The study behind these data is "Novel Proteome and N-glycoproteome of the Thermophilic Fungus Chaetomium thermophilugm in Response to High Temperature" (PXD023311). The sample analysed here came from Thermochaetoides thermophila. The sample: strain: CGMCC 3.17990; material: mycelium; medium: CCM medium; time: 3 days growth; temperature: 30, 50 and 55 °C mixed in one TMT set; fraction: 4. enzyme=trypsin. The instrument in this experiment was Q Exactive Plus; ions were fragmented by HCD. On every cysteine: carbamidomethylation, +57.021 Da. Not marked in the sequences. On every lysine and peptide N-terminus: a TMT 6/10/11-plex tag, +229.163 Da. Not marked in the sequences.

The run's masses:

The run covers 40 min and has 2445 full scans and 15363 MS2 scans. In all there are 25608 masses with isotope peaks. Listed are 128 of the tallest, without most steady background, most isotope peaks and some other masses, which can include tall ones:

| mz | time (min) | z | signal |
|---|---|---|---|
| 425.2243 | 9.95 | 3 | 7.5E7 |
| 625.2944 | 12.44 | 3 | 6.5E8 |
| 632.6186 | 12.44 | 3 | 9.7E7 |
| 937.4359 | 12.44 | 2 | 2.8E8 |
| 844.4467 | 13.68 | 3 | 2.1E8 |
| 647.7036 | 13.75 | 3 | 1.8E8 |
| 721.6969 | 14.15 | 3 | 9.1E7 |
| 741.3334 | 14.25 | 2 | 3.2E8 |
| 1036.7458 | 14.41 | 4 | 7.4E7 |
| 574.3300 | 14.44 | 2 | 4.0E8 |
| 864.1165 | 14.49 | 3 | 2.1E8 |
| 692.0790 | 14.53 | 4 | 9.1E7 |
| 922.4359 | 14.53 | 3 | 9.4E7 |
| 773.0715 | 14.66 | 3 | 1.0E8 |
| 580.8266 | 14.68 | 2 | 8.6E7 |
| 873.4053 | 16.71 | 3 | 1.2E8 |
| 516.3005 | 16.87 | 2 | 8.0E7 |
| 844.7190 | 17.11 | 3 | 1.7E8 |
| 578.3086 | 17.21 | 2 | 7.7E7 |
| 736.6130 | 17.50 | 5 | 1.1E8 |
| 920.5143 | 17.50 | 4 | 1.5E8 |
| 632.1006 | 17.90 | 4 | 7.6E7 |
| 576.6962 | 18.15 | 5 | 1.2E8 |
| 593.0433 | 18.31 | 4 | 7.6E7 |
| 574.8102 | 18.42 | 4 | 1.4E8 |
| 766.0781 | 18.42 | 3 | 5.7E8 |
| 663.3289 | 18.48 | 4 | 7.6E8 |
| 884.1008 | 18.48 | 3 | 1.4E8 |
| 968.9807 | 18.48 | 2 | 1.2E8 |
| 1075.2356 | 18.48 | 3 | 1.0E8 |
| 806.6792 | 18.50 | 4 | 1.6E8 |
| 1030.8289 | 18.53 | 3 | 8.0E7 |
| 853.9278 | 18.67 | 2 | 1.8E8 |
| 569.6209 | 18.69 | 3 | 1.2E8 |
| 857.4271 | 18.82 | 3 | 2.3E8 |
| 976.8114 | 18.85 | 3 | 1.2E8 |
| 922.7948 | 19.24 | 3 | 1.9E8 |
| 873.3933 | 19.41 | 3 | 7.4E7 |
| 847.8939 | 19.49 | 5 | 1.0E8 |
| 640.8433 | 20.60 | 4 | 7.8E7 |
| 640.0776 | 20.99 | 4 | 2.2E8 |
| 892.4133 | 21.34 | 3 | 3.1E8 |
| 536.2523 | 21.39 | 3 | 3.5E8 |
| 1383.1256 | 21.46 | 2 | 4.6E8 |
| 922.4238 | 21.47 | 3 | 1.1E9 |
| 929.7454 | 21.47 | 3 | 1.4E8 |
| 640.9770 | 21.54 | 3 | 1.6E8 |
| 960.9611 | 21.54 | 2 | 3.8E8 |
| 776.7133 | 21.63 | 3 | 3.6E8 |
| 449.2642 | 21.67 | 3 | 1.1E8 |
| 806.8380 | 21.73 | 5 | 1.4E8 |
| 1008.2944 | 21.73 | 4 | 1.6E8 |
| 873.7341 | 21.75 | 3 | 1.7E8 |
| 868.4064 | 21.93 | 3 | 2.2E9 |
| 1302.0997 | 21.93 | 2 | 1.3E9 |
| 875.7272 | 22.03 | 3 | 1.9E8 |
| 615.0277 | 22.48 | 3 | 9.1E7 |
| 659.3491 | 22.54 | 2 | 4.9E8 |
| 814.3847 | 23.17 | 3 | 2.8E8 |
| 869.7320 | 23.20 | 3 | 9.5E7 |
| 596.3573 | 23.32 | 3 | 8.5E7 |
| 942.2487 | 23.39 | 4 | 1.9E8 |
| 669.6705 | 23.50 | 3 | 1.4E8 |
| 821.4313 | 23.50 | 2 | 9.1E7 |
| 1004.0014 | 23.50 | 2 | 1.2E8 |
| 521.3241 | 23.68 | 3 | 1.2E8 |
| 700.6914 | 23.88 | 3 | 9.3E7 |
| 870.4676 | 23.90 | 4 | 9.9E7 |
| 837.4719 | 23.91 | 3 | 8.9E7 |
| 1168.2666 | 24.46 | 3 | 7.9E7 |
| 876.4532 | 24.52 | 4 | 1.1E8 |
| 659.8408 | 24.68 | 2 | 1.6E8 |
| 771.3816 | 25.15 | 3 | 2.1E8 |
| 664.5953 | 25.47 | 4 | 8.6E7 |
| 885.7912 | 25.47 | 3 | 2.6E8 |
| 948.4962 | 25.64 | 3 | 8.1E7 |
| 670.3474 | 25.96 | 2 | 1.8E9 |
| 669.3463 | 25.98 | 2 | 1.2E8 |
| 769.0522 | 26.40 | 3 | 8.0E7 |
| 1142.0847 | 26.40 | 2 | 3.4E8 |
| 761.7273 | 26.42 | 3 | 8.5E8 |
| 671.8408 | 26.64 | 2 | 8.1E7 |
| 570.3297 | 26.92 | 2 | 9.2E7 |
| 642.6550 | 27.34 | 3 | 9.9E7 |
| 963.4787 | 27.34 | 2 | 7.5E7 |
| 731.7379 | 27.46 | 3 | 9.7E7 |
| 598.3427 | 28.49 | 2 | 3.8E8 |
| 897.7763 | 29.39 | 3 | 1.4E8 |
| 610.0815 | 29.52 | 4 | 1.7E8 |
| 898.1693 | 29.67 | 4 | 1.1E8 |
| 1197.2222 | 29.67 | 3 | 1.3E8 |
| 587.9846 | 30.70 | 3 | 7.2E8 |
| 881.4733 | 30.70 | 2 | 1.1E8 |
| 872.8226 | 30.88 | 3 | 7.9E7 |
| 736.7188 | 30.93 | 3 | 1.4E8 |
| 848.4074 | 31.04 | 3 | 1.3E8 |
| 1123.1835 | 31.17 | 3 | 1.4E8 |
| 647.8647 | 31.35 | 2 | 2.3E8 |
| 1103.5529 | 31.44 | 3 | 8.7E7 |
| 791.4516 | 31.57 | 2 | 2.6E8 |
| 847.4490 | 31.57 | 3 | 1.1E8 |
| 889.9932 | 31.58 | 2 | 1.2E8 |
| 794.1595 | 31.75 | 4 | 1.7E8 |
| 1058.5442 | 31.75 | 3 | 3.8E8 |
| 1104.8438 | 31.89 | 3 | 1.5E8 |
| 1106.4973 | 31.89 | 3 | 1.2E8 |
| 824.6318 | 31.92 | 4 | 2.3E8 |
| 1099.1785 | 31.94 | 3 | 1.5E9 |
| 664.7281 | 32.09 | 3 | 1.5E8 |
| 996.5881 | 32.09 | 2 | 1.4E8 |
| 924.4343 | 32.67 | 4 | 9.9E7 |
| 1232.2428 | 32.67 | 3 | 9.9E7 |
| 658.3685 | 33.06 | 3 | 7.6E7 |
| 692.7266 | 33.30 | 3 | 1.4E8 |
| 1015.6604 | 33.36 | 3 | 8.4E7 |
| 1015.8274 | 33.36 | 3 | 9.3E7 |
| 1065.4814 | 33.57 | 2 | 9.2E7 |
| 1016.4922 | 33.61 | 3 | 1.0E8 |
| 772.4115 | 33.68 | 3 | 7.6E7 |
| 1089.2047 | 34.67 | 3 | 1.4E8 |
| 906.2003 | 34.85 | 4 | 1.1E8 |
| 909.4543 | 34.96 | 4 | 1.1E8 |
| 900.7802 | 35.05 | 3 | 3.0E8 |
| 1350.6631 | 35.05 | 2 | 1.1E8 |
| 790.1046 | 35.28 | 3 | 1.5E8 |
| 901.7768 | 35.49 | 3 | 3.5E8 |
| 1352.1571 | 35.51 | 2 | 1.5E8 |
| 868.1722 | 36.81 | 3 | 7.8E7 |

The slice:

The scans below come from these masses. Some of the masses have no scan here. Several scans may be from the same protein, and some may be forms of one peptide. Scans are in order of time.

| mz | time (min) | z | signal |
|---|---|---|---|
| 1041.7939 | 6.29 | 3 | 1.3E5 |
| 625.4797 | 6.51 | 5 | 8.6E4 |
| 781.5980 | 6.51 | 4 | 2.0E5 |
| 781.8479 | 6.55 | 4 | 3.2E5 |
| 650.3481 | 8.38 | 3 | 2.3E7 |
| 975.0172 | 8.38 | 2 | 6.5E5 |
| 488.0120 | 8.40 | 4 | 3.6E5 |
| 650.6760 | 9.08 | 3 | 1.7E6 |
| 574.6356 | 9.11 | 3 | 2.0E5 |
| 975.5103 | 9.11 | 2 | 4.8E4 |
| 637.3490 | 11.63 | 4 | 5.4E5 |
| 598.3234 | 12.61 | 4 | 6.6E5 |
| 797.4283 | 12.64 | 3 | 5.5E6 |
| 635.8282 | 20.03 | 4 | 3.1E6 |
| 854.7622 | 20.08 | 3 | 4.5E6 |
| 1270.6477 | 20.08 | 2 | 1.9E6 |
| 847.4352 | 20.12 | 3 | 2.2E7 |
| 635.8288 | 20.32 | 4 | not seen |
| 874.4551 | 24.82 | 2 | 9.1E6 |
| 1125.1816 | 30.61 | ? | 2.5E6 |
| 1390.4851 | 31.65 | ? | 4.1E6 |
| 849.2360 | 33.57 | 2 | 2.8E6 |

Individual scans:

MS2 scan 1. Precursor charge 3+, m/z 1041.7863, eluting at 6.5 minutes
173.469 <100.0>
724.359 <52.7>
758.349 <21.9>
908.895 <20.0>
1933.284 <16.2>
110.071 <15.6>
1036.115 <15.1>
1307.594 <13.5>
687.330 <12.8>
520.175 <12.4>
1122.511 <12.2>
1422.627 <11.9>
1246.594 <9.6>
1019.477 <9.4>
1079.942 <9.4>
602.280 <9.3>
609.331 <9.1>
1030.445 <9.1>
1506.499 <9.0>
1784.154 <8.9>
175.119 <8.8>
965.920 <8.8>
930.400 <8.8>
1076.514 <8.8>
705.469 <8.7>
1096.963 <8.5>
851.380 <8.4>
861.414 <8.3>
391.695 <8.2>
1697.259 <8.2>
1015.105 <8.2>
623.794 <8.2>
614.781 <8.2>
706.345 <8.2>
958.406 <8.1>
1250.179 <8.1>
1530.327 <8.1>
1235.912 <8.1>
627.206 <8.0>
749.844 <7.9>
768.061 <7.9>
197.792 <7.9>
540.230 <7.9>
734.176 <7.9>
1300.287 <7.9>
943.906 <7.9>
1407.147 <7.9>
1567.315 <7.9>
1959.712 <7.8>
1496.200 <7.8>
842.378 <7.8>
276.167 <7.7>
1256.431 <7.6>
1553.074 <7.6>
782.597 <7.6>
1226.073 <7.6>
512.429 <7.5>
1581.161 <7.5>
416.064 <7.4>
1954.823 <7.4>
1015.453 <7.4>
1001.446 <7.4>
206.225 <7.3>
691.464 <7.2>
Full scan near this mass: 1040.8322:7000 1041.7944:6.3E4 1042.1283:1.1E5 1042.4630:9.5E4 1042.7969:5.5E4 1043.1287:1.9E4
Best hit: QNHDHASGTSHNADDNASNTNTNTNTR
Estimated probability: 90%
Protein: Putative specific RNA polymerase II transcription factor (CTHT_0041170, G0SA66, Chaetomium thermophilum)
Fragment assignments: immonium H (110.071); y1+ (175.119); y2+ (276.167); b3+ (609.331); b10-H2O++ (623.794); y6+ (706.345); b4+ (724.359); b12-NH3++ (749.844); b12++ (758.349); b14-H2O++ (842.378); b14++ (851.380); b5+ (861.414); b15++ (908.895); y17++ (930.400); b16++ (965.920); b17++ (1001.446); b7+ (1019.477); parent-NH3+++ (1036.115); b8+ (1076.514); y10+ (1122.511); b10-H2O+ (1246.594); y12+ (1307.594); y13+ (1422.627)

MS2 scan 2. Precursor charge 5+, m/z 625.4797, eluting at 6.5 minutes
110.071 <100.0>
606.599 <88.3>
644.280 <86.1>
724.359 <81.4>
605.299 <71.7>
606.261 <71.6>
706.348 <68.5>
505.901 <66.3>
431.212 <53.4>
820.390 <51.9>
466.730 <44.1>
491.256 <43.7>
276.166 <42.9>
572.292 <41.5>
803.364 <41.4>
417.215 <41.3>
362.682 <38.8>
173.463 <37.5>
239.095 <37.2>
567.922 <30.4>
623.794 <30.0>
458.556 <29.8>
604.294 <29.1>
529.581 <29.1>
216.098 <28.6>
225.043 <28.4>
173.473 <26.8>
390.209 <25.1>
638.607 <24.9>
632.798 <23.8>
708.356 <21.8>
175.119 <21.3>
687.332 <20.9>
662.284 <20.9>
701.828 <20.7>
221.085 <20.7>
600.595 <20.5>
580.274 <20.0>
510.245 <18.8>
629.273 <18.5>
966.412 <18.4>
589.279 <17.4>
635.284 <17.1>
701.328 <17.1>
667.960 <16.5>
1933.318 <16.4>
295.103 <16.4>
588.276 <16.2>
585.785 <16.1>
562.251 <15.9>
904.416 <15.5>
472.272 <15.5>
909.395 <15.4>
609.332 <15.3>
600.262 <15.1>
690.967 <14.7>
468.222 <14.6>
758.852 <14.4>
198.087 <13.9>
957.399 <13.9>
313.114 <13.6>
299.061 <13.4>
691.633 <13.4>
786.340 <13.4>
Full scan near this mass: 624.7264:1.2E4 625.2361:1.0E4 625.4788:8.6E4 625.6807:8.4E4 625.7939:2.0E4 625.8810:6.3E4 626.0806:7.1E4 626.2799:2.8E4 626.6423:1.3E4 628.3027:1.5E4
Same neutral mass as scan 1, at another charge and at about the same time. The peaks in common include that scan's b3+, b4+, y1+, y2+ and y6+.
Best hit: QNHDHASGTSHNADDNASNTNTNTNTR
Estimated probability: 99%
Protein: Putative specific RNA polymerase II transcription factor (CTHT_0041170, G0SA66, Chaetomium thermophilum)
Fragment assignments: immonium H (110.071); y1+ (175.119); internal-NT-H2O (198.087); internal-NT (216.098); y2+ (276.166); b4++ (362.682); y3+ (390.209); b5++ (431.212); b6++ (466.730); b2+ (472.272); y4+ (491.256); b12+++ (505.901); b7++ (510.245); b13+++ (529.581); b14+++ (567.922); b9-H2O++ (580.274); y5-NH3+ (588.276); b9++ (589.279); y5+ (605.299); b15+++ (606.261); b15+++ isotope (606.599); b3+ (609.332); b10-H2O++ (623.794); b10++ (632.798); b16+++ (644.280); b17+++ (667.960); b11++ (701.328); b11++ isotope (701.828); y6+ (706.348); b4+ (724.359); y7-NH3+ (803.364); y7+ (820.390); y8-NH3+ (904.416); b16-NH3++ (957.399)

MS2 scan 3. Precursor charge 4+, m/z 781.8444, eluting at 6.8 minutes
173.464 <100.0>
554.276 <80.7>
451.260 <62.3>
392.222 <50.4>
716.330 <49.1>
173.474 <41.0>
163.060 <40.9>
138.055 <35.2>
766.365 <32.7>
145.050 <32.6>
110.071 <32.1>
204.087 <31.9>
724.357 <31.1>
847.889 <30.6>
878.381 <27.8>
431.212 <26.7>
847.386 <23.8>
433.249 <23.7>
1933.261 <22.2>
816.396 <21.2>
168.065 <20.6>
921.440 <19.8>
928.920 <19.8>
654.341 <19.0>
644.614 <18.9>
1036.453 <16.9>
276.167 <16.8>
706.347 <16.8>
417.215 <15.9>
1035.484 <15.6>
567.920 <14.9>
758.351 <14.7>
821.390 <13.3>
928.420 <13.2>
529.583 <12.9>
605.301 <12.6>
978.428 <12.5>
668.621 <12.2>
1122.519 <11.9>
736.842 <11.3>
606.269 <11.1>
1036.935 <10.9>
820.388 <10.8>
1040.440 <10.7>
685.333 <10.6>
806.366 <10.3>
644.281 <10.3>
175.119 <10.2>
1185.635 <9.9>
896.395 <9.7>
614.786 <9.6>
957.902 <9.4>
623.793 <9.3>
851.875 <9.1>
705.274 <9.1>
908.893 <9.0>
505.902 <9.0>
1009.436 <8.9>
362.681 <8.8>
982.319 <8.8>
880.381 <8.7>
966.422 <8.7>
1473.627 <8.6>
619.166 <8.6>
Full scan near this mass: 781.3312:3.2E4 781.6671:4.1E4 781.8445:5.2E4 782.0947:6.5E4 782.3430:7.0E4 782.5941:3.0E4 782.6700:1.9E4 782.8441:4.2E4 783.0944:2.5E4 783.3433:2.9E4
Relative to scan 2, this peptide measures about 0.99 Da heavier. Recurring here: scan 2's b13+++, b14+++, b15+++, y1+, y2+, y5+, y6+ and y7+. Moved by the same mass, divided by the ion's charge: scan 2's b16+++ to 644.614.
Best hit: QNHDHASGTSHNADDN[Deamidated]ASNTNTNTNTR
Estimated probability: 55%
Lower-ranked matches: QNHDHASGTSHNADDNASNTNTNTNTR with an M+1 precursor (prob. 30%); QNHDHASGTSHN[Deamidated]ADDNASNTNTNTNTR (prob. 5%)
A deamidated peptide is hard to tell from a heavier isotope of the unmodified one.
Protein: Putative specific RNA polymerase II transcription factor (CTHT_0041170, G0SA66, Chaetomium thermophilum)
Fragment assignments under the best match: immonium H (110.071); y1+ (175.119); y2+ (276.167); b4++ (362.681); b5++ (431.212); b12+++ (505.902); b13+++ (529.583); b14+++ (567.920); y5+ (605.301); b15+++ (606.269); b10-H2O++ (623.793); b16+++ (644.614); y6+ (706.347); b4+ (724.357); b12++ (758.351); y7+ (820.388); b15++ (908.893); y8+ (921.440); b16-NH3++ (957.902); b16++ (966.422); y9+ (1035.484); b18-H2O++ (1036.453); b18-NH3++ (1036.935); y10+ (1122.519)

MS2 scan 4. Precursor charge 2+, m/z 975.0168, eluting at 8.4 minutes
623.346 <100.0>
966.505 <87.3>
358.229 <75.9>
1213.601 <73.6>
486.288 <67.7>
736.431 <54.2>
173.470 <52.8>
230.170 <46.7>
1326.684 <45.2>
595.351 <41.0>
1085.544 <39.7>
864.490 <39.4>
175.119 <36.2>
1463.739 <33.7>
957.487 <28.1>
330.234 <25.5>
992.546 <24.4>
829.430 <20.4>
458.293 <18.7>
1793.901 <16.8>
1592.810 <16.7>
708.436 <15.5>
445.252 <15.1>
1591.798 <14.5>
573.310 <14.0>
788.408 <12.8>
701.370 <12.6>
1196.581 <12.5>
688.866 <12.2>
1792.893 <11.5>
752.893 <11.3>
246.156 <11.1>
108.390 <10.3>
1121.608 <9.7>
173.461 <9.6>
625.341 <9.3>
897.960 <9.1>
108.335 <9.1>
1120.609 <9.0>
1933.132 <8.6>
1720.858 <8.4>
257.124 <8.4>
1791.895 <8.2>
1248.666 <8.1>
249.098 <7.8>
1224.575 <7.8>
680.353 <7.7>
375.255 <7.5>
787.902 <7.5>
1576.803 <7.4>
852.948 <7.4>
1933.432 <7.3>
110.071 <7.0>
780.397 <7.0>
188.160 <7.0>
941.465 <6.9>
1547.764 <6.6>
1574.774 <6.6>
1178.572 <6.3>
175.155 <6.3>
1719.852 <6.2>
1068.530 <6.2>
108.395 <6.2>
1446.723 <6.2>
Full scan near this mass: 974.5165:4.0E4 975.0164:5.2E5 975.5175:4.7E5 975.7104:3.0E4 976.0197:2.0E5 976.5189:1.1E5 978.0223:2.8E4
Best hit: QQHIQQQQQQAQAR
Estimated probability: 99%
Protein: Putative specific RNA polymerase II transcription factor (CTHT_0041170, G0SA66, Chaetomium thermophilum)
Fragment assignments: immonium H (110.071); y1+ (175.119); intact tag (230.170); y2+ (246.156); internal-QQ (257.124); a1+ (330.234); b1+ (358.229); y4+ (445.252); a2+ (458.293); b2+ (486.288); y5+ (573.310); a3+ (595.351); b3+ (623.346); b9-NH3++ (680.353); b9++ (688.866); y6+ (701.370); a4+ (708.436); b4+ (736.431); b10++ (752.893); b11++ (788.408); y7+ (829.430); b5+ (864.490); y8+ (957.487); parent-NH3++ (966.505); b6+ (992.546); y9+ (1085.544); b7+ (1120.609); b7+ isotope (1121.608); y10-NH3+ (1196.581); y10+ (1213.601); b8+ (1248.666); y11+ (1326.684); y12-NH3+ (1446.723); y12+ (1463.739); y13-NH3+ (1574.774); y13+ (1591.798); y13+ isotope (1592.810)

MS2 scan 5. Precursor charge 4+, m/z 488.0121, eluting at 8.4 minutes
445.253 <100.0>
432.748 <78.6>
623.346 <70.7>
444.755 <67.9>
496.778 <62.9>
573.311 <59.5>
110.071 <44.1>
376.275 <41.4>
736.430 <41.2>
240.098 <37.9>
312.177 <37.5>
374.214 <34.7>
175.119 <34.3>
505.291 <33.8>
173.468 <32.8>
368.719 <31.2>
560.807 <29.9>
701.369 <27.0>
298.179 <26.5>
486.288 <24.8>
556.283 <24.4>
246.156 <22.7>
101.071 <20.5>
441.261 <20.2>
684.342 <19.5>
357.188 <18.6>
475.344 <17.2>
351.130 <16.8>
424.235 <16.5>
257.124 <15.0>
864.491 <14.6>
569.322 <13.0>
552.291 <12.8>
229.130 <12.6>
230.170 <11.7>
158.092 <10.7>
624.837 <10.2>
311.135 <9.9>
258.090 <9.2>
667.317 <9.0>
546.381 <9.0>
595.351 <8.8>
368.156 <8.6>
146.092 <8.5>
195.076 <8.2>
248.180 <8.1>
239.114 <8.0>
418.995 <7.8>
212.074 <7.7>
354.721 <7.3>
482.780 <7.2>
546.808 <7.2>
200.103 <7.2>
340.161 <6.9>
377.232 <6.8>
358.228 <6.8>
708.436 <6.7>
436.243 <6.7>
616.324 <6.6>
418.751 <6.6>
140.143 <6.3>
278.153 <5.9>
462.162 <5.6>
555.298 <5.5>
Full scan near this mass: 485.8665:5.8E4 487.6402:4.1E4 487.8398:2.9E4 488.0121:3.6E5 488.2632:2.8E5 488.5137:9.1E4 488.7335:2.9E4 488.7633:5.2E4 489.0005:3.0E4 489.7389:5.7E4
Same neutral mass as scan 4, in a different charge state and at about the same time. The peaks in common include that scan's b3+, b4+, b5+, y1+, y2+, y4+, y5+ and y6+.
Best hit: QQHIQQQQQQAQAR
Estimated probability: 99%
Protein: Putative specific RNA polymerase II transcription factor (CTHT_0041170, G0SA66, Chaetomium thermophilum)
Fragment assignments: immonium Q (101.071); immonium H (110.071); y1-NH3+ (158.092); y1+ (175.119); internal-QA (200.103); y2-NH3+ (229.130); intact tag (230.170); y2+ (246.156); internal-QQ (257.124); b3++ (312.177); y3-NH3+ (357.188); b1+ (358.228); b4++ (368.719); y3+ (374.214); b5-NH3++ (424.235); b5++ (432.748); y4+ (445.253); b2+ (486.288); b6++ (496.778); b7-NH3++ (552.291); y5-NH3+ (556.283); b7++ (560.807); y5+ (573.311); a3+ (595.351); b8-NH3++ (616.324); b3+ (623.346); b8++ (624.837); y6-NH3+ (684.342); y6+ (701.369); a4+ (708.436); b4+ (736.430); b5+ (864.491)

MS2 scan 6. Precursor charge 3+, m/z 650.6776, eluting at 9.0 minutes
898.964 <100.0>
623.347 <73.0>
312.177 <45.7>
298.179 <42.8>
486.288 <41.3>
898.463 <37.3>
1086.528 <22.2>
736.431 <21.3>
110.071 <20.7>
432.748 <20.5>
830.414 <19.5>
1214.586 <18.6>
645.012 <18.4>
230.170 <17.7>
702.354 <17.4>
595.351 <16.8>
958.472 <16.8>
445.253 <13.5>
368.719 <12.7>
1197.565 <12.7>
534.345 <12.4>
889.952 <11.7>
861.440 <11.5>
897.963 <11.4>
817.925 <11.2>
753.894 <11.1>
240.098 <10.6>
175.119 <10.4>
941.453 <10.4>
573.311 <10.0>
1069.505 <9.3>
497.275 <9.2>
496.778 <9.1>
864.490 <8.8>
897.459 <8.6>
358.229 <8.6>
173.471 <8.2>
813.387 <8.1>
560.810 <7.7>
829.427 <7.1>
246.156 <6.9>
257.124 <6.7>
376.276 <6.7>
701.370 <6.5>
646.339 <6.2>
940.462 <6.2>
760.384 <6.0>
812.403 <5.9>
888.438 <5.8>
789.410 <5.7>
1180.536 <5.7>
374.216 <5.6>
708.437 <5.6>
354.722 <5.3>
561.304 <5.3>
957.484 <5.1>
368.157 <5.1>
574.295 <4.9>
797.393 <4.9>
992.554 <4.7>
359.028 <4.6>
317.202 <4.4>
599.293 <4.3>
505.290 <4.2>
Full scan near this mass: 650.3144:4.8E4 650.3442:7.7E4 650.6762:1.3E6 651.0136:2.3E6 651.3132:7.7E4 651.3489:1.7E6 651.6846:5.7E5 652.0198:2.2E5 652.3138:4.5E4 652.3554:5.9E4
Best hit: QQHIQQQQQQ[Deamidated]AQAR
Estimated probability: 50%
Lower-ranked matches: QQHIQQQQQ[Deamidated]QAQAR (prob. 40%); QQHIQQQQ[Deamidated]QQAQAR (prob. 5%)
Too few site-determining ions to place the modification firmly.
Protein: Putative specific RNA polymerase II transcription factor (CTHT_0041170, G0SA66, Chaetomium thermophilum)
Fragment assignments under the best match: immonium H (110.071); y1+ (175.119); intact tag (230.170); y2+ (246.156); internal-QQ (257.124); b3++ (312.177); b1+ (358.229); b4++ (368.719); y3+ (374.216); b5++ (432.748); y4+ (445.253); b2+ (486.288); b6++ (496.778); b6++ isotope (497.275); b7++ (560.810); y5+ (574.295); a3+ (595.351); b3+ (623.347); y6+ (702.354); a4+ (708.437); b4+ (736.431); y7-NH3+ (813.387); y7+ (830.414); b5+ (864.490); y8-NH3+ (941.453); y8+ (958.472); b6+ (992.554); y9-NH3+ (1069.505); y9+ (1086.528); y10-NH3+ (1197.565); y10+ (1214.586)

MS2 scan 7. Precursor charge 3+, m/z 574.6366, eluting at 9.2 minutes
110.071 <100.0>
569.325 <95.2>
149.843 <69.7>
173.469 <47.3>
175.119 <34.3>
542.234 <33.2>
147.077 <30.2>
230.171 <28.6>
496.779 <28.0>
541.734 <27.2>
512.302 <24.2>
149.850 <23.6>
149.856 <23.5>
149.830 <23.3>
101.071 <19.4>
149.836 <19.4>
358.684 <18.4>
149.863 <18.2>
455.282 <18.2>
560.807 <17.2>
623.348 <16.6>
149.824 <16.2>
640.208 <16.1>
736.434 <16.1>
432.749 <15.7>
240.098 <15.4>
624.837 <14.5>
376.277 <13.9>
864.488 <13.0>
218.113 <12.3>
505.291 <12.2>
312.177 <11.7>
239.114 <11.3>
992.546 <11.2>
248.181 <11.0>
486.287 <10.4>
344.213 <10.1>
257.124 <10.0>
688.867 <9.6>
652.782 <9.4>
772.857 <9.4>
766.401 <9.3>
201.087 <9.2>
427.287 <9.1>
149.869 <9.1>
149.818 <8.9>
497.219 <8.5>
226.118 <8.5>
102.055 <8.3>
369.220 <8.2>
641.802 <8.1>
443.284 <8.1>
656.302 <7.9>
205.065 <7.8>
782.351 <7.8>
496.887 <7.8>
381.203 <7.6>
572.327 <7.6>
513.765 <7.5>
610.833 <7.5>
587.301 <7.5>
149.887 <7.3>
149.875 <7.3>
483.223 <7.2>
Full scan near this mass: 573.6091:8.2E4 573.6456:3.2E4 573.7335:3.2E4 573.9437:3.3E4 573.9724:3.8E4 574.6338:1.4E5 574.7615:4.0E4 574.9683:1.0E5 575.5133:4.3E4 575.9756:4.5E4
Compared with scan 4, the neutral mass is about 227.13 Da lighter. Shared peaks include scan 4's b2+, b3+, b4+, b5+, b6+ and b9++.
Best hit: QQHIQQQQQQAQ
Estimated probability: 99%
Protein: Putative specific RNA polymerase II transcription factor (CTHT_0041170, G0SA66, Chaetomium thermophilum)
Fragment assignments: immonium Q (101.071); immonium H (110.071); y1+ (147.077); y2-NH3+ (201.087); y2+ (218.113); intact tag (230.171); b3++ (312.177); b5++ (432.749); b2+ (486.287); b6++ (496.779); b7++ (560.807); b3+ (623.348); b8++ (624.837); b9++ (688.867); b4+ (736.434); b5+ (864.488); b6+ (992.546)

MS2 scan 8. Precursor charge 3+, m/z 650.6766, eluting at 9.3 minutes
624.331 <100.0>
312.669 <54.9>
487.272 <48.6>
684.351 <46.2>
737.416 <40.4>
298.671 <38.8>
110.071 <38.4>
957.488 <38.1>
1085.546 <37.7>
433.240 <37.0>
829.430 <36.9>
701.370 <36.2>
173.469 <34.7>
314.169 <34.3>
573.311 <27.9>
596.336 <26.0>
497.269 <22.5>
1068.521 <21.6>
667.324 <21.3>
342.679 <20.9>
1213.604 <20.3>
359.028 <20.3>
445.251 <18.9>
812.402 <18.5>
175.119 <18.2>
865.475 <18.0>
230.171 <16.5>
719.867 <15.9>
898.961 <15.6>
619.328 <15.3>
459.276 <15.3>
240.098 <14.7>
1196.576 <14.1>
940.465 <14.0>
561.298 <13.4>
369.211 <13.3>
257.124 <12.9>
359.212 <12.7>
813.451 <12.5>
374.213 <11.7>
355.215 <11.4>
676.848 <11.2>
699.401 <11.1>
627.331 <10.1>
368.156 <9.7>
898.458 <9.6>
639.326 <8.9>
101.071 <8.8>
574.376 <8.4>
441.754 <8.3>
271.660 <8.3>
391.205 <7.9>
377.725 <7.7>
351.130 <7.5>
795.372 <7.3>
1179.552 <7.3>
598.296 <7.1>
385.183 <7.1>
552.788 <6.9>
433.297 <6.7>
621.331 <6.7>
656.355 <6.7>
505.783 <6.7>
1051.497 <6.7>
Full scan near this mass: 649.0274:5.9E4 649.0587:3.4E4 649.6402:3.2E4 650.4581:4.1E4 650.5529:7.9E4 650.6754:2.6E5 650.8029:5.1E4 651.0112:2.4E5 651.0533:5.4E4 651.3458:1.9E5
Relative to scan 5, the neutral mass is about 0.99 Da heavier. Shared peaks include scan 5's y1+, y3+, y4+, y5+ and y6+. Moved by the same mass, divided by the ion's charge: scan 5's b1+ to 359.212, b2+ to 487.272, b3+ to 624.331, b3++ to 312.669, b4+ to 737.416.
Best hit: Q[Deamidated]QHIQQQQQQAQAR
Estimated probability: 99%
Protein: Putative specific RNA polymerase II transcription factor (CTHT_0041170, G0SA66, Chaetomium thermophilum)
Fragment assignments: immonium Q (101.071); immonium H (110.071); y1+ (175.119); intact tag (230.171); internal-QQ (257.124); b3++ (312.669); b1+ (359.212); b4++ (369.211); y3+ (374.213); internal-QQQ (385.183); b5++ (433.240); y4+ (445.251); a2+ (459.276); b2+ (487.272); b6++ (497.269); b7-NH3++ (552.788); b7++ (561.298); y5+ (573.311); a3+ (596.336); b3+ (624.331); y6+ (701.370); b4+ (737.416); y7-NH3+ (812.402); y7+ (829.430); b5+ (865.475); y8-NH3+ (940.465); y8+ (957.488); y9-NH3+ (1068.521); y9+ (1085.546); y10-NH3+ (1196.576); y10+ (1213.604)

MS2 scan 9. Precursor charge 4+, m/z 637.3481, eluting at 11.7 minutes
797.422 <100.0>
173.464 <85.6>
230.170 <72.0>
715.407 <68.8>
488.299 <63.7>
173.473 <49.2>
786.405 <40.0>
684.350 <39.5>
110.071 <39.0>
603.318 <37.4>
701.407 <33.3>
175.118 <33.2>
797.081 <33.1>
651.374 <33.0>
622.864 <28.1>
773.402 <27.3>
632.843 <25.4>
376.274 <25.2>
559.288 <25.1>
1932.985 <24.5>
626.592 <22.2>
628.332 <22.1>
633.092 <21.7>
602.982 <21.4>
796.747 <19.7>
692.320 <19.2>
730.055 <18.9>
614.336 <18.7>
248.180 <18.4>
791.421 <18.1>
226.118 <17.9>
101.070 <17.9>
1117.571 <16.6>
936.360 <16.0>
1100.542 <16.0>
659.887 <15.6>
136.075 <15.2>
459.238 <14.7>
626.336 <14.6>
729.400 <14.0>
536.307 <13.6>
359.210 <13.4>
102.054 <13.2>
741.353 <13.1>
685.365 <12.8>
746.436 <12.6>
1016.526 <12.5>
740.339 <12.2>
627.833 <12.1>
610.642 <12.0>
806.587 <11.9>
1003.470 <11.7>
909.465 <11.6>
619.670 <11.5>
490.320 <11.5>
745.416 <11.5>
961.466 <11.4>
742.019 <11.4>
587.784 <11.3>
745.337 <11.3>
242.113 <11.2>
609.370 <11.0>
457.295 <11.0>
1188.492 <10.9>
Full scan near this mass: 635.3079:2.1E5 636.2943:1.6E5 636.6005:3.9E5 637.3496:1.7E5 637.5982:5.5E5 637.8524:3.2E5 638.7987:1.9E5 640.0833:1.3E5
Best hit: ESTAKPTAGQPGSSSASVNRR
Estimated probability: 85%
Protein: Folliculin-interacting protein N-terminal domain-containing protein (CTHT_0033520, G0S5T2, Chaetomium thermophilum)
Fragment assignments: immonium Q (101.070); immonium E (102.054); y1+ (175.118); intact tag (230.170); internal-PGS (242.113); b1+ (359.210); b5++ (488.299); y11++ (559.288); y5-NH3+ (614.336); b8++ (622.864); parent-H2O++++ (632.843); parent-NH3++++ (633.092); b9++ (651.374); y6-NH3+ (685.365); b10++ (715.407); y20+++ (730.055); y16++ (786.405); b20+++ (791.421); y11-NH3+ (1100.542); y11+ (1117.571)

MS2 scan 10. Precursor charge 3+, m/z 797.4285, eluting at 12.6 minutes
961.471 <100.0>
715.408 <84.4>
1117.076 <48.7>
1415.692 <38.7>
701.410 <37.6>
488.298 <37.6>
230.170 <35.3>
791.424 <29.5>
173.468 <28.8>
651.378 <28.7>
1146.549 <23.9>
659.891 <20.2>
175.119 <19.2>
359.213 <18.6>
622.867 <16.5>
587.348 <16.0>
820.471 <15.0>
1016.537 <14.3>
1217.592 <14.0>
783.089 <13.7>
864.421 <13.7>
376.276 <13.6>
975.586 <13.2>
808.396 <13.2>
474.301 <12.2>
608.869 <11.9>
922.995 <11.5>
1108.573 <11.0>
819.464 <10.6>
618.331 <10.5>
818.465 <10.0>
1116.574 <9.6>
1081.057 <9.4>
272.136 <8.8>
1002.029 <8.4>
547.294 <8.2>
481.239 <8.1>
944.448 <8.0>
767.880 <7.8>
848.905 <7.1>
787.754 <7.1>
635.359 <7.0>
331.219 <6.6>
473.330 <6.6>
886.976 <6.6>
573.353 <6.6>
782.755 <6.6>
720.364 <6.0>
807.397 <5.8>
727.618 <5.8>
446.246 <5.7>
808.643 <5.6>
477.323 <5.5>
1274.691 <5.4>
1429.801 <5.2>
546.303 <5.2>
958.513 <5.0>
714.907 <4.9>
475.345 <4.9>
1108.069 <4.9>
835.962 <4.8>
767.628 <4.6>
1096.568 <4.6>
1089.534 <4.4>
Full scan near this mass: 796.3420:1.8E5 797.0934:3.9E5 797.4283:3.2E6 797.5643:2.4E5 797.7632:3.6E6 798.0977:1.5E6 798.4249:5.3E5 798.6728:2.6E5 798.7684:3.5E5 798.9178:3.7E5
Relative to scan 9, this peptide measures about 156.10 Da lighter. The peaks in common include that scan's b1+, b5++, b8++, b9++, b10++ and y1+. Moved by the same mass, divided by the ion's charge: that scan's y11+ to 961.471 (y10+ here), y11++ to 481.239 (y10++ here).
Best hit: ESTAKPTAGQPGSSSASVNR
Estimated probability: 99%
Protein: Folliculin-interacting protein N-terminal domain-containing protein (CTHT_0033520, G0S5T2, Chaetomium thermophilum)
Fragment assignments: y1+ (175.119); intact tag (230.170); y2-NH3+ (272.136); a1+ (331.219); b1+ (359.213); b2+ (446.246); y10++ (481.239); b5++ (488.298); y5+ (546.303); b3+ (547.294); b7++ (587.348); b4+ (618.331); b8++ (622.867); b9++ (651.378); b10++ (715.408); y7+ (720.364); parent-H2O+++ (791.424); y8+ (807.397); b13++ (835.962); y9+ (864.421); y16++ (886.976); b15++ (922.995); y10-NH3+ (944.448); b16++ (958.513); y10+ (961.471); b5+ (975.586); b17++ (1002.029); y19++ (1016.537); y11+ (1089.534); b19++ (1108.573); y12+ (1146.549); y13+ (1217.592); y15+ (1415.692); b10+ (1429.801)

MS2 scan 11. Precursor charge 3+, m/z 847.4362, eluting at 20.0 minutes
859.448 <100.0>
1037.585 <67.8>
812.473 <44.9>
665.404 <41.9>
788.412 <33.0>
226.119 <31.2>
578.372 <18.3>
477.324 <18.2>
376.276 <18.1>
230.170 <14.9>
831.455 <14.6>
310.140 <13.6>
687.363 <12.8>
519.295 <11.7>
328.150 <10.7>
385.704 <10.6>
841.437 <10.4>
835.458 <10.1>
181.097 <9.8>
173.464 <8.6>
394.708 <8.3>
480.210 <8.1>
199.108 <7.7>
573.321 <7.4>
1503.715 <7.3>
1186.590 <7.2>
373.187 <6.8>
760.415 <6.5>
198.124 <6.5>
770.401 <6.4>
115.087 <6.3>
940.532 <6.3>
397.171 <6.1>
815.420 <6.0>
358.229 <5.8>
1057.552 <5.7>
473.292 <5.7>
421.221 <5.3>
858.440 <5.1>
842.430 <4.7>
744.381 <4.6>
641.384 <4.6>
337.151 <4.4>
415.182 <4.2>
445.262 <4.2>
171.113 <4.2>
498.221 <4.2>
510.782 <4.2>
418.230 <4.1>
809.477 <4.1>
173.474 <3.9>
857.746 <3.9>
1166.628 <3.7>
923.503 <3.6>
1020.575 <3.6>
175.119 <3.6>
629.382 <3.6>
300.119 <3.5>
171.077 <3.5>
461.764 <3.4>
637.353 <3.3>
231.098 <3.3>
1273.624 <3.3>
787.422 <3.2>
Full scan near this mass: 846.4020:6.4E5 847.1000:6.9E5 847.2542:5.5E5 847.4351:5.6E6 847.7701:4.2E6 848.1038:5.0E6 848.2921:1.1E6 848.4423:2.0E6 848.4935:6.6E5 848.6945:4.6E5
Best hit: QSQNTAPTESTEPQFSTTK
Estimated probability: 99%
Protein: UBL3-like ubiquitin domain-containing protein (CTHT_0039510, G0S4A8, Chaetomium thermophilum)
Fragment assignments: internal-PT-CO (171.113); internal-PT-H2O (181.097); internal-PQ-CO (198.124); internal-PT (199.108); internal-PQ (226.119); intact tag (230.170); internal-TE (231.098); internal-PTE-H2O (310.140); internal-PTE (328.150); b1+ (358.229); internal-PQF (373.187); y1+ (376.276); internal-PTES (415.182); b2+ (445.262); y6-H2O++ (461.764); y2+ (477.324); y7-NH3++ (510.782); y7++ (519.295); b3+ (573.321); y3+ (578.372); y4+ (665.404); b4+ (687.363); a5+ (760.415); b5-H2O+ (770.401); b5+ (788.412); y5+ (812.473); a6+ (831.455); y13++ (841.437); b6-NH3+ (842.430); b6+ (859.448); y6-NH3+ (923.503); y6+ (940.532); y7+ (1037.585); b8+ (1057.552); y8+ (1166.628); b9+ (1186.590); b10+ (1273.624); b12+ (1503.715)

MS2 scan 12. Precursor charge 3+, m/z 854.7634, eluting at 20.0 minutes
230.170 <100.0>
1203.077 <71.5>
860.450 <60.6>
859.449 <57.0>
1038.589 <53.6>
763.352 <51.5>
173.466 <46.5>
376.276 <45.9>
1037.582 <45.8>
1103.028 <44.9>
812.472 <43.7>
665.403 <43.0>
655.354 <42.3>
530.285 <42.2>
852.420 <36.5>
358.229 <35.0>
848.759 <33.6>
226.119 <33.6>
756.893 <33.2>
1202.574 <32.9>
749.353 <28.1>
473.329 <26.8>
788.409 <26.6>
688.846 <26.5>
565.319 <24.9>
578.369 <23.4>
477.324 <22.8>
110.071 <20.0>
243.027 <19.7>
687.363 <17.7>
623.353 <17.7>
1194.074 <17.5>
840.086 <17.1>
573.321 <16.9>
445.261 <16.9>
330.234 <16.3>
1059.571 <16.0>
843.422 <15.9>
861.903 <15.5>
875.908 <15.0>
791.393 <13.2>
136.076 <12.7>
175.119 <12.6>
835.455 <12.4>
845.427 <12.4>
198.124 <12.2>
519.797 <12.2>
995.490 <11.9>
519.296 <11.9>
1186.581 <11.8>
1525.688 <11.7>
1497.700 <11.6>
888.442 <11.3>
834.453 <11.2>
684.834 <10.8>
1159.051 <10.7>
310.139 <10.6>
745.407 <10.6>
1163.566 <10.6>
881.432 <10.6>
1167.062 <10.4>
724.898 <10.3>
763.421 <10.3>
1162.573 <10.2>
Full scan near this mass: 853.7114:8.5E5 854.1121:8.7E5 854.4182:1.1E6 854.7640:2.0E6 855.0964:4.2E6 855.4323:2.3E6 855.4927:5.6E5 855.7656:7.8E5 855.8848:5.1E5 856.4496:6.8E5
Against scan 11, the neutral mass is about 21.98 Da heavier. Recurring here: that scan's b9+, y1+, y2+, y3+, y4+, y5+, y7+ and y7++. Moved by the same mass, divided by the ion's charge: scan 11's b12+ to 1525.688, y13++ to 852.420.
Best hit: QSQNTAPTESTEPQFSTTK with a sodium ion in place of a proton (+21.982 Da) (unlocalised)
Estimated probability: 90%
Protein: UBL3-like ubiquitin domain-containing protein (CTHT_0039510, G0S4A8, Chaetomium thermophilum)
Fragment assignments: intact tag (230.170); a1+ (330.234); b1+ (358.229); y1+ (376.276); b2+ (445.261); y2+ (477.324); y7++ (519.296); y7++ isotope (519.797); b3+ (573.321); y3+ (578.369); y4+ (665.403); b4+ (687.363); y10++ (688.846); b5+ (788.409); y5+ (812.472); parent-H2O+++ (848.759); y13++ (852.420); b6+ (859.449); b6+ isotope (860.450); y16++ (995.490); y7+ (1037.582); y7+ isotope (1038.589); y18++ (1103.028); b9+ (1186.581); a12+ (1497.700); b12+ (1525.688)

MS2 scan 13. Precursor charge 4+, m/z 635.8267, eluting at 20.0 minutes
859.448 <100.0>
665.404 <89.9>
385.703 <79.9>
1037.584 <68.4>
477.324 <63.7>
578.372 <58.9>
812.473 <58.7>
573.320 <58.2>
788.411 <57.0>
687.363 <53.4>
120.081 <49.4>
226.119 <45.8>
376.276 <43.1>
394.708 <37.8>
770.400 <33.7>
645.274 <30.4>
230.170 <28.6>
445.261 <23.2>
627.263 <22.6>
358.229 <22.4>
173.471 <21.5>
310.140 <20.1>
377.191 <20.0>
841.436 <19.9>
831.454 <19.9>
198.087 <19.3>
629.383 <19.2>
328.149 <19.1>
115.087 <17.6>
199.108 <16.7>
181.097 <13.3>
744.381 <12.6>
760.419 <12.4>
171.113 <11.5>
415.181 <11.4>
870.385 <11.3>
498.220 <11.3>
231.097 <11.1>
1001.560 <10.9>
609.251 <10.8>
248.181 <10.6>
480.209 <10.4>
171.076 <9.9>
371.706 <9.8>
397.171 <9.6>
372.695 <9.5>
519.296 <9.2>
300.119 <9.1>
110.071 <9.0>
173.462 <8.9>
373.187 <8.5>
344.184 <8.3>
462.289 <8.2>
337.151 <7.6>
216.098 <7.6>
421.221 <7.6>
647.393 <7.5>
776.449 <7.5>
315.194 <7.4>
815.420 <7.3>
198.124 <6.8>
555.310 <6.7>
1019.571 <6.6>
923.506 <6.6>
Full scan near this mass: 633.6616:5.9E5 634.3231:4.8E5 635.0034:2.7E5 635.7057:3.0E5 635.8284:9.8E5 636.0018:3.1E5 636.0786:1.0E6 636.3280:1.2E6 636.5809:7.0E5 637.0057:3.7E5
Same neutral mass as scan 11, at another charge and at about the same time. Shared peaks include that scan's y1+, y2+, y3+, y4+, y5+, y7+, y7++ and y13++.
Best hit: QSQNTAPTESTEPQFSTTK
Estimated probability: 99%
Protein: UBL3-like ubiquitin domain-containing protein (CTHT_0039510, G0S4A8, Chaetomium thermophilum)
Fragment assignments: immonium F (120.081); internal-PT-CO (171.113); internal-PT-H2O (181.097); internal-SQ-H2O (198.087); internal-PQ-CO (198.124); internal-PT (199.108); internal-SQ (216.098); internal-PQ (226.119); intact tag (230.170); internal-TE (231.097); internal-PTE-H2O (310.140); internal-PTE (328.149); b1+ (358.229); internal-PQF (373.187); y1+ (376.276); internal-PTES (415.181); b2+ (445.261); y2+ (477.324); y7++ (519.296); b3-H2O+ (555.310); b3+ (573.320); y3+ (578.372); internal-PTESTE (645.274); y4-H2O+ (647.393); y4+ (665.404); b4+ (687.363); a5+ (760.419); b5-H2O+ (770.400); b5+ (788.411); y5+ (812.473); a6+ (831.454); y13++ (841.436); b6+ (859.448); y6-NH3+ (923.506); y7-H2O+ (1019.571); y7+ (1037.584)

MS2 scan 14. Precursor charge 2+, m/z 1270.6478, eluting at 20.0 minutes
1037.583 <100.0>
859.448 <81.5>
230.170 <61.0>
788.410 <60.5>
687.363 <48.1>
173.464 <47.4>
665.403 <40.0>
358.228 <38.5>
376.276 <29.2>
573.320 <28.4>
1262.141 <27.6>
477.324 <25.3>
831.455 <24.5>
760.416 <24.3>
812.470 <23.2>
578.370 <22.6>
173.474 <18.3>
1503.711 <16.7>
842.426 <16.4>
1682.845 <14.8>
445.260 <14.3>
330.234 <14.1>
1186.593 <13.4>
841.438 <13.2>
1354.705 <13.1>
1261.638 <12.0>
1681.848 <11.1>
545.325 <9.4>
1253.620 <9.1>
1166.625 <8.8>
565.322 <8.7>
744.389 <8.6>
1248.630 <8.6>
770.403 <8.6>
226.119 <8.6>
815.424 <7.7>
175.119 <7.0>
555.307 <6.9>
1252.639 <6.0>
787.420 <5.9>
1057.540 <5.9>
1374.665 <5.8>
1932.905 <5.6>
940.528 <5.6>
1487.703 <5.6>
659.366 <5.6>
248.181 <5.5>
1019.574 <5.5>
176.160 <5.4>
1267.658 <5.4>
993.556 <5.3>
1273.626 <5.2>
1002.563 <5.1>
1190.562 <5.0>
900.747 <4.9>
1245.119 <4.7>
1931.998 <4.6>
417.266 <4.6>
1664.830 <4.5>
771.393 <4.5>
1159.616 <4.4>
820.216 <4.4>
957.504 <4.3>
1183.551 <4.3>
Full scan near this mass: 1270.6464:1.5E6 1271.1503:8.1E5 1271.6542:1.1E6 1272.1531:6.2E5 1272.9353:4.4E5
The same neutral mass as scan 13, in a different charge state and at about the same time. Shared peaks include scan 13's b5+, b6+, y1+, y2+, y3+, y4+, y5+ and y7+.
Best hit: QSQNTAPTESTEPQFSTTK
Estimated probability: 99%
Protein: UBL3-like ubiquitin domain-containing protein (CTHT_0039510, G0S4A8, Chaetomium thermophilum)
Fragment assignments: internal-PQ (226.119); intact tag (230.170); a1+ (330.234); b1+ (358.228); y1+ (376.276); a2+ (417.266); b2+ (445.260); y2+ (477.324); a3+ (545.325); b3-H2O+ (555.307); b3+ (573.320); y3+ (578.370); a4+ (659.366); y4+ (665.403); b4+ (687.363); a5+ (760.416); b5-H2O+ (770.403); b5+ (788.410); y5+ (812.470); a6+ (831.455); b6-NH3+ (842.426); b6+ (859.448); y6+ (940.528); y7-H2O+ (1019.574); y7+ (1037.583); b8+ (1057.540); y8+ (1166.625); b9+ (1186.593); parent-H2O++ (1261.638); parent-NH3++ (1262.141); b10+ (1273.626); y10+ (1354.705); b11+ (1374.665); b12+ (1503.711); y13-NH3+ (1664.830); y13+ (1681.848); y13+ isotope (1682.845)

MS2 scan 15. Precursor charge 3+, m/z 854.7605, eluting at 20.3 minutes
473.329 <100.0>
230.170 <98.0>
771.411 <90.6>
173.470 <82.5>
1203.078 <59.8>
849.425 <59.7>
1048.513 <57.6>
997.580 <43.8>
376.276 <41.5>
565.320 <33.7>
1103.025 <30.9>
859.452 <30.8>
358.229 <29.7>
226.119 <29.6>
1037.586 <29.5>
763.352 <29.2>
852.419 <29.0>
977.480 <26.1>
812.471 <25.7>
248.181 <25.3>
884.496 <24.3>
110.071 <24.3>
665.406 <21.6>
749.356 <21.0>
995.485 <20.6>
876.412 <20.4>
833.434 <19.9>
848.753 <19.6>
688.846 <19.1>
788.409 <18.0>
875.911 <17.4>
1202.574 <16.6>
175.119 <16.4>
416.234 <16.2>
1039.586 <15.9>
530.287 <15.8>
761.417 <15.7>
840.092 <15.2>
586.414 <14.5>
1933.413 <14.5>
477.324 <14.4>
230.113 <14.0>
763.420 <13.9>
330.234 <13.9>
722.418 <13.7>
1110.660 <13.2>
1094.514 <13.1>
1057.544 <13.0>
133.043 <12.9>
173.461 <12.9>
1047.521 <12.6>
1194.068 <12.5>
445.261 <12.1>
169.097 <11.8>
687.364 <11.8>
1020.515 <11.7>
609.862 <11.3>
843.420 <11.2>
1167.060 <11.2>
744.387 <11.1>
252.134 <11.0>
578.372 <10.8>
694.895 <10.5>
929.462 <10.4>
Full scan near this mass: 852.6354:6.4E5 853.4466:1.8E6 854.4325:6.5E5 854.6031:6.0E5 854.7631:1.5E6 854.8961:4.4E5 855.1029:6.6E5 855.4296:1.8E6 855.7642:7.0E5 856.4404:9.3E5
The same precursor as scan 12 and at about the same time. The peaks in common include that scan's y3+, y4+, y5+, y7+, y10++, y13++, y16++ and y18++.
Best hit: QSQNTAPTESTEPQFSTTK with a sodium ion in place of a proton (+21.982 Da) (unlocalised)
Estimated probability: 90%
Protein: UBL3-like ubiquitin domain-containing protein (CTHT_0039510, G0S4A8, Chaetomium thermophilum)
Fragment assignments: intact tag (230.170); a1+ (330.234); b1+ (358.229); y1+ (376.276); b2+ (445.261); y2+ (477.324); y3+ (578.372); y4+ (665.406); b4+ (687.364); y10++ (688.846); b5+ (788.409); y5+ (812.471); y13-H2O++ (843.420); parent-H2O+++ (848.753); y13++ (852.419); b6+ (859.452); y15-H2O++ (929.462); y16++ (995.485); y7+ (1037.586); b8+ (1057.544); y18-NH3++ (1094.514); y18++ (1103.025)

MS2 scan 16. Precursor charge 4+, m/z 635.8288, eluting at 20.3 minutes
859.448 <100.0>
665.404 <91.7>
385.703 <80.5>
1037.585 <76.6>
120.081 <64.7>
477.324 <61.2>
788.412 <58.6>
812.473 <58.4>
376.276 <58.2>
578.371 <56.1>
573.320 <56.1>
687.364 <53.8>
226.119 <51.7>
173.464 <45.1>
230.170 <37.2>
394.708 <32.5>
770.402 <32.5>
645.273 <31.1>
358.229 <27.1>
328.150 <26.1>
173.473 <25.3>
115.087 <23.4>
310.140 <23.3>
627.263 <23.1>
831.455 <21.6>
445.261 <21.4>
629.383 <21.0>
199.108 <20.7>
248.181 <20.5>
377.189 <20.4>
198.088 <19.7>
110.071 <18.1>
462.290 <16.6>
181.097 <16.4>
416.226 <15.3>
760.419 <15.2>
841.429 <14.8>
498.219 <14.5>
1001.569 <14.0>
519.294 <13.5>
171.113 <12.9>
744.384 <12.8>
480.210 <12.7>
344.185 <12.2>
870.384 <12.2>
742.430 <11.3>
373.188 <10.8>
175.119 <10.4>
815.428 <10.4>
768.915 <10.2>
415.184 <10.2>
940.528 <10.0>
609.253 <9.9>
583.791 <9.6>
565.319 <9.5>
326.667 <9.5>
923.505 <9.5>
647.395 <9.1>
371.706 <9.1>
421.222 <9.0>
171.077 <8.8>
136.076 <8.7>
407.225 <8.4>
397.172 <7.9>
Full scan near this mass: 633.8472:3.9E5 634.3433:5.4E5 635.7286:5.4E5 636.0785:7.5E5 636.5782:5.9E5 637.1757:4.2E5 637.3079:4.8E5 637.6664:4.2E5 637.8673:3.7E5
Same neutral mass as scan 11, in a different charge state and at about the same time. Shared peaks include scan 11's y2+, y3+, y4+, y5+, y6+, y7+, y7++ and y13++.
Best hit: QSQNTAPTESTEPQFSTTK
Estimated probability: 99%
Protein: UBL3-like ubiquitin domain-containing protein (CTHT_0039510, G0S4A8, Chaetomium thermophilum)
Fragment assignments: immonium F (120.081); internal-PT-CO (171.113); internal-PT-H2O (181.097); internal-PT (199.108); internal-PQ (226.119); intact tag (230.170); internal-PTE-H2O (310.140); internal-PTE (328.150); b1+ (358.229); internal-PQF (373.188); y1+ (376.276); internal-PTES (415.184); b2+ (445.261); y2+ (477.324); y7++ (519.294); b3+ (573.320); y3+ (578.371); internal-PTESTE (645.273); y4-H2O+ (647.395); y4+ (665.404); b4+ (687.364); a5+ (760.419); b5-H2O+ (770.402); b5+ (788.412); y5+ (812.473); a6+ (831.455); y13++ (841.429); b6+ (859.448); y6-NH3+ (923.505); y6+ (940.528); y7+ (1037.585)

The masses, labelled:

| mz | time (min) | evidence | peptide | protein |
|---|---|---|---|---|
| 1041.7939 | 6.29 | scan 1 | QNHDHASGTSHNADDNASNTNTNTNTR | Putative specific RNA polymerase II transcription factor (G0SA66) |
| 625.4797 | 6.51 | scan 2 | QNHDHASGTSHNADDNASNTNTNTNTR | Putative specific RNA polymerase II transcription factor (G0SA66) |
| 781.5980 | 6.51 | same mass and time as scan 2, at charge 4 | QNHDHASGTSHNADDNASNTNTNTNTR | Putative specific RNA polymerase II transcription factor (G0SA66) |
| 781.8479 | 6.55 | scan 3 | QNHDHASGTSHNADDN[Deamidated]ASNTNTNTNTR (uncertain) | Putative specific RNA polymerase II transcription factor (G0SA66) |
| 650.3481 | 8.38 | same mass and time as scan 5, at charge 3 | QQHIQQQQQQAQAR | Putative specific RNA polymerase II transcription factor (G0SA66) |
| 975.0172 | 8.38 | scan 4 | QQHIQQQQQQAQAR | Putative specific RNA polymerase II transcription factor (G0SA66) |
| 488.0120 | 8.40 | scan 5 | QQHIQQQQQQAQAR | Putative specific RNA polymerase II transcription factor (G0SA66) |
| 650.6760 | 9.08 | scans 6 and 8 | Q[Deamidated]QHIQQQQQQAQAR | Putative specific RNA polymerase II transcription factor (G0SA66) |
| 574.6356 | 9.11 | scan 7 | QQHIQQQQQQAQ | Putative specific RNA polymerase II transcription factor (G0SA66) |
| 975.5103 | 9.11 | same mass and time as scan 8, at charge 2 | Q[Deamidated]QHIQQQQQQAQAR | Putative specific RNA polymerase II transcription factor (G0SA66) |
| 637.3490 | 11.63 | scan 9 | ESTAKPTAGQPGSSSASVNRR | Folliculin-interacting protein N-terminal domain-containing protein (G0S5T2) |
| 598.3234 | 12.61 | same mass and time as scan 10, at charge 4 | ESTAKPTAGQPGSSSASVNR | Folliculin-interacting protein N-terminal domain-containing protein (G0S5T2) |
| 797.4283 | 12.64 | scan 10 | ESTAKPTAGQPGSSSASVNR | Folliculin-interacting protein N-terminal domain-containing protein (G0S5T2) |
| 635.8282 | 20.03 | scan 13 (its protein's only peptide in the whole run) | QSQNTAPTESTEPQFSTTK | UBL3-like ubiquitin domain-containing protein (G0S4A8) (rests on one peptide) |
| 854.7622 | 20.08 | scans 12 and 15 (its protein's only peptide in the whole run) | QSQNTAPTESTEPQFSTTK with a sodium ion in place of a proton (+21.982 Da) (unlocalised) | UBL3-like ubiquitin domain-containing protein (G0S4A8) (rests on one peptide) |
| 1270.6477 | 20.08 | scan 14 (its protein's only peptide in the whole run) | QSQNTAPTESTEPQFSTTK | UBL3-like ubiquitin domain-containing protein (G0S4A8) (rests on one peptide) |
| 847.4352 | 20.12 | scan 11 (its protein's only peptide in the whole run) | QSQNTAPTESTEPQFSTTK | UBL3-like ubiquitin domain-containing protein (G0S4A8) (rests on one peptide) |
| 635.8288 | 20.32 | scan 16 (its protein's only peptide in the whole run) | QSQNTAPTESTEPQFSTTK | UBL3-like ubiquitin domain-containing protein (G0S4A8) (rests on one peptide) |
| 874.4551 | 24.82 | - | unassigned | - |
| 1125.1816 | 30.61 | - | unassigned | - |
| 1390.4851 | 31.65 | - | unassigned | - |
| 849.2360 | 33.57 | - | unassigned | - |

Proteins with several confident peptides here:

- Scans 1, 2, 3, 4, 5, 6, 7 and 8: 3 peptides of Putative specific RNA polymerase II transcription factor (CTHT_0041170, G0SA66, Chaetomium thermophilum). These scans cover residues 281-307 and 524-537 of its 1122 residues.
- Scans 9 and 10: 2 peptides of Folliculin-interacting protein N-terminal domain-containing protein (CTHT_0033520, G0S5T2, Chaetomium thermophilum). These scans cover residues 794-814 of its 1276 residues.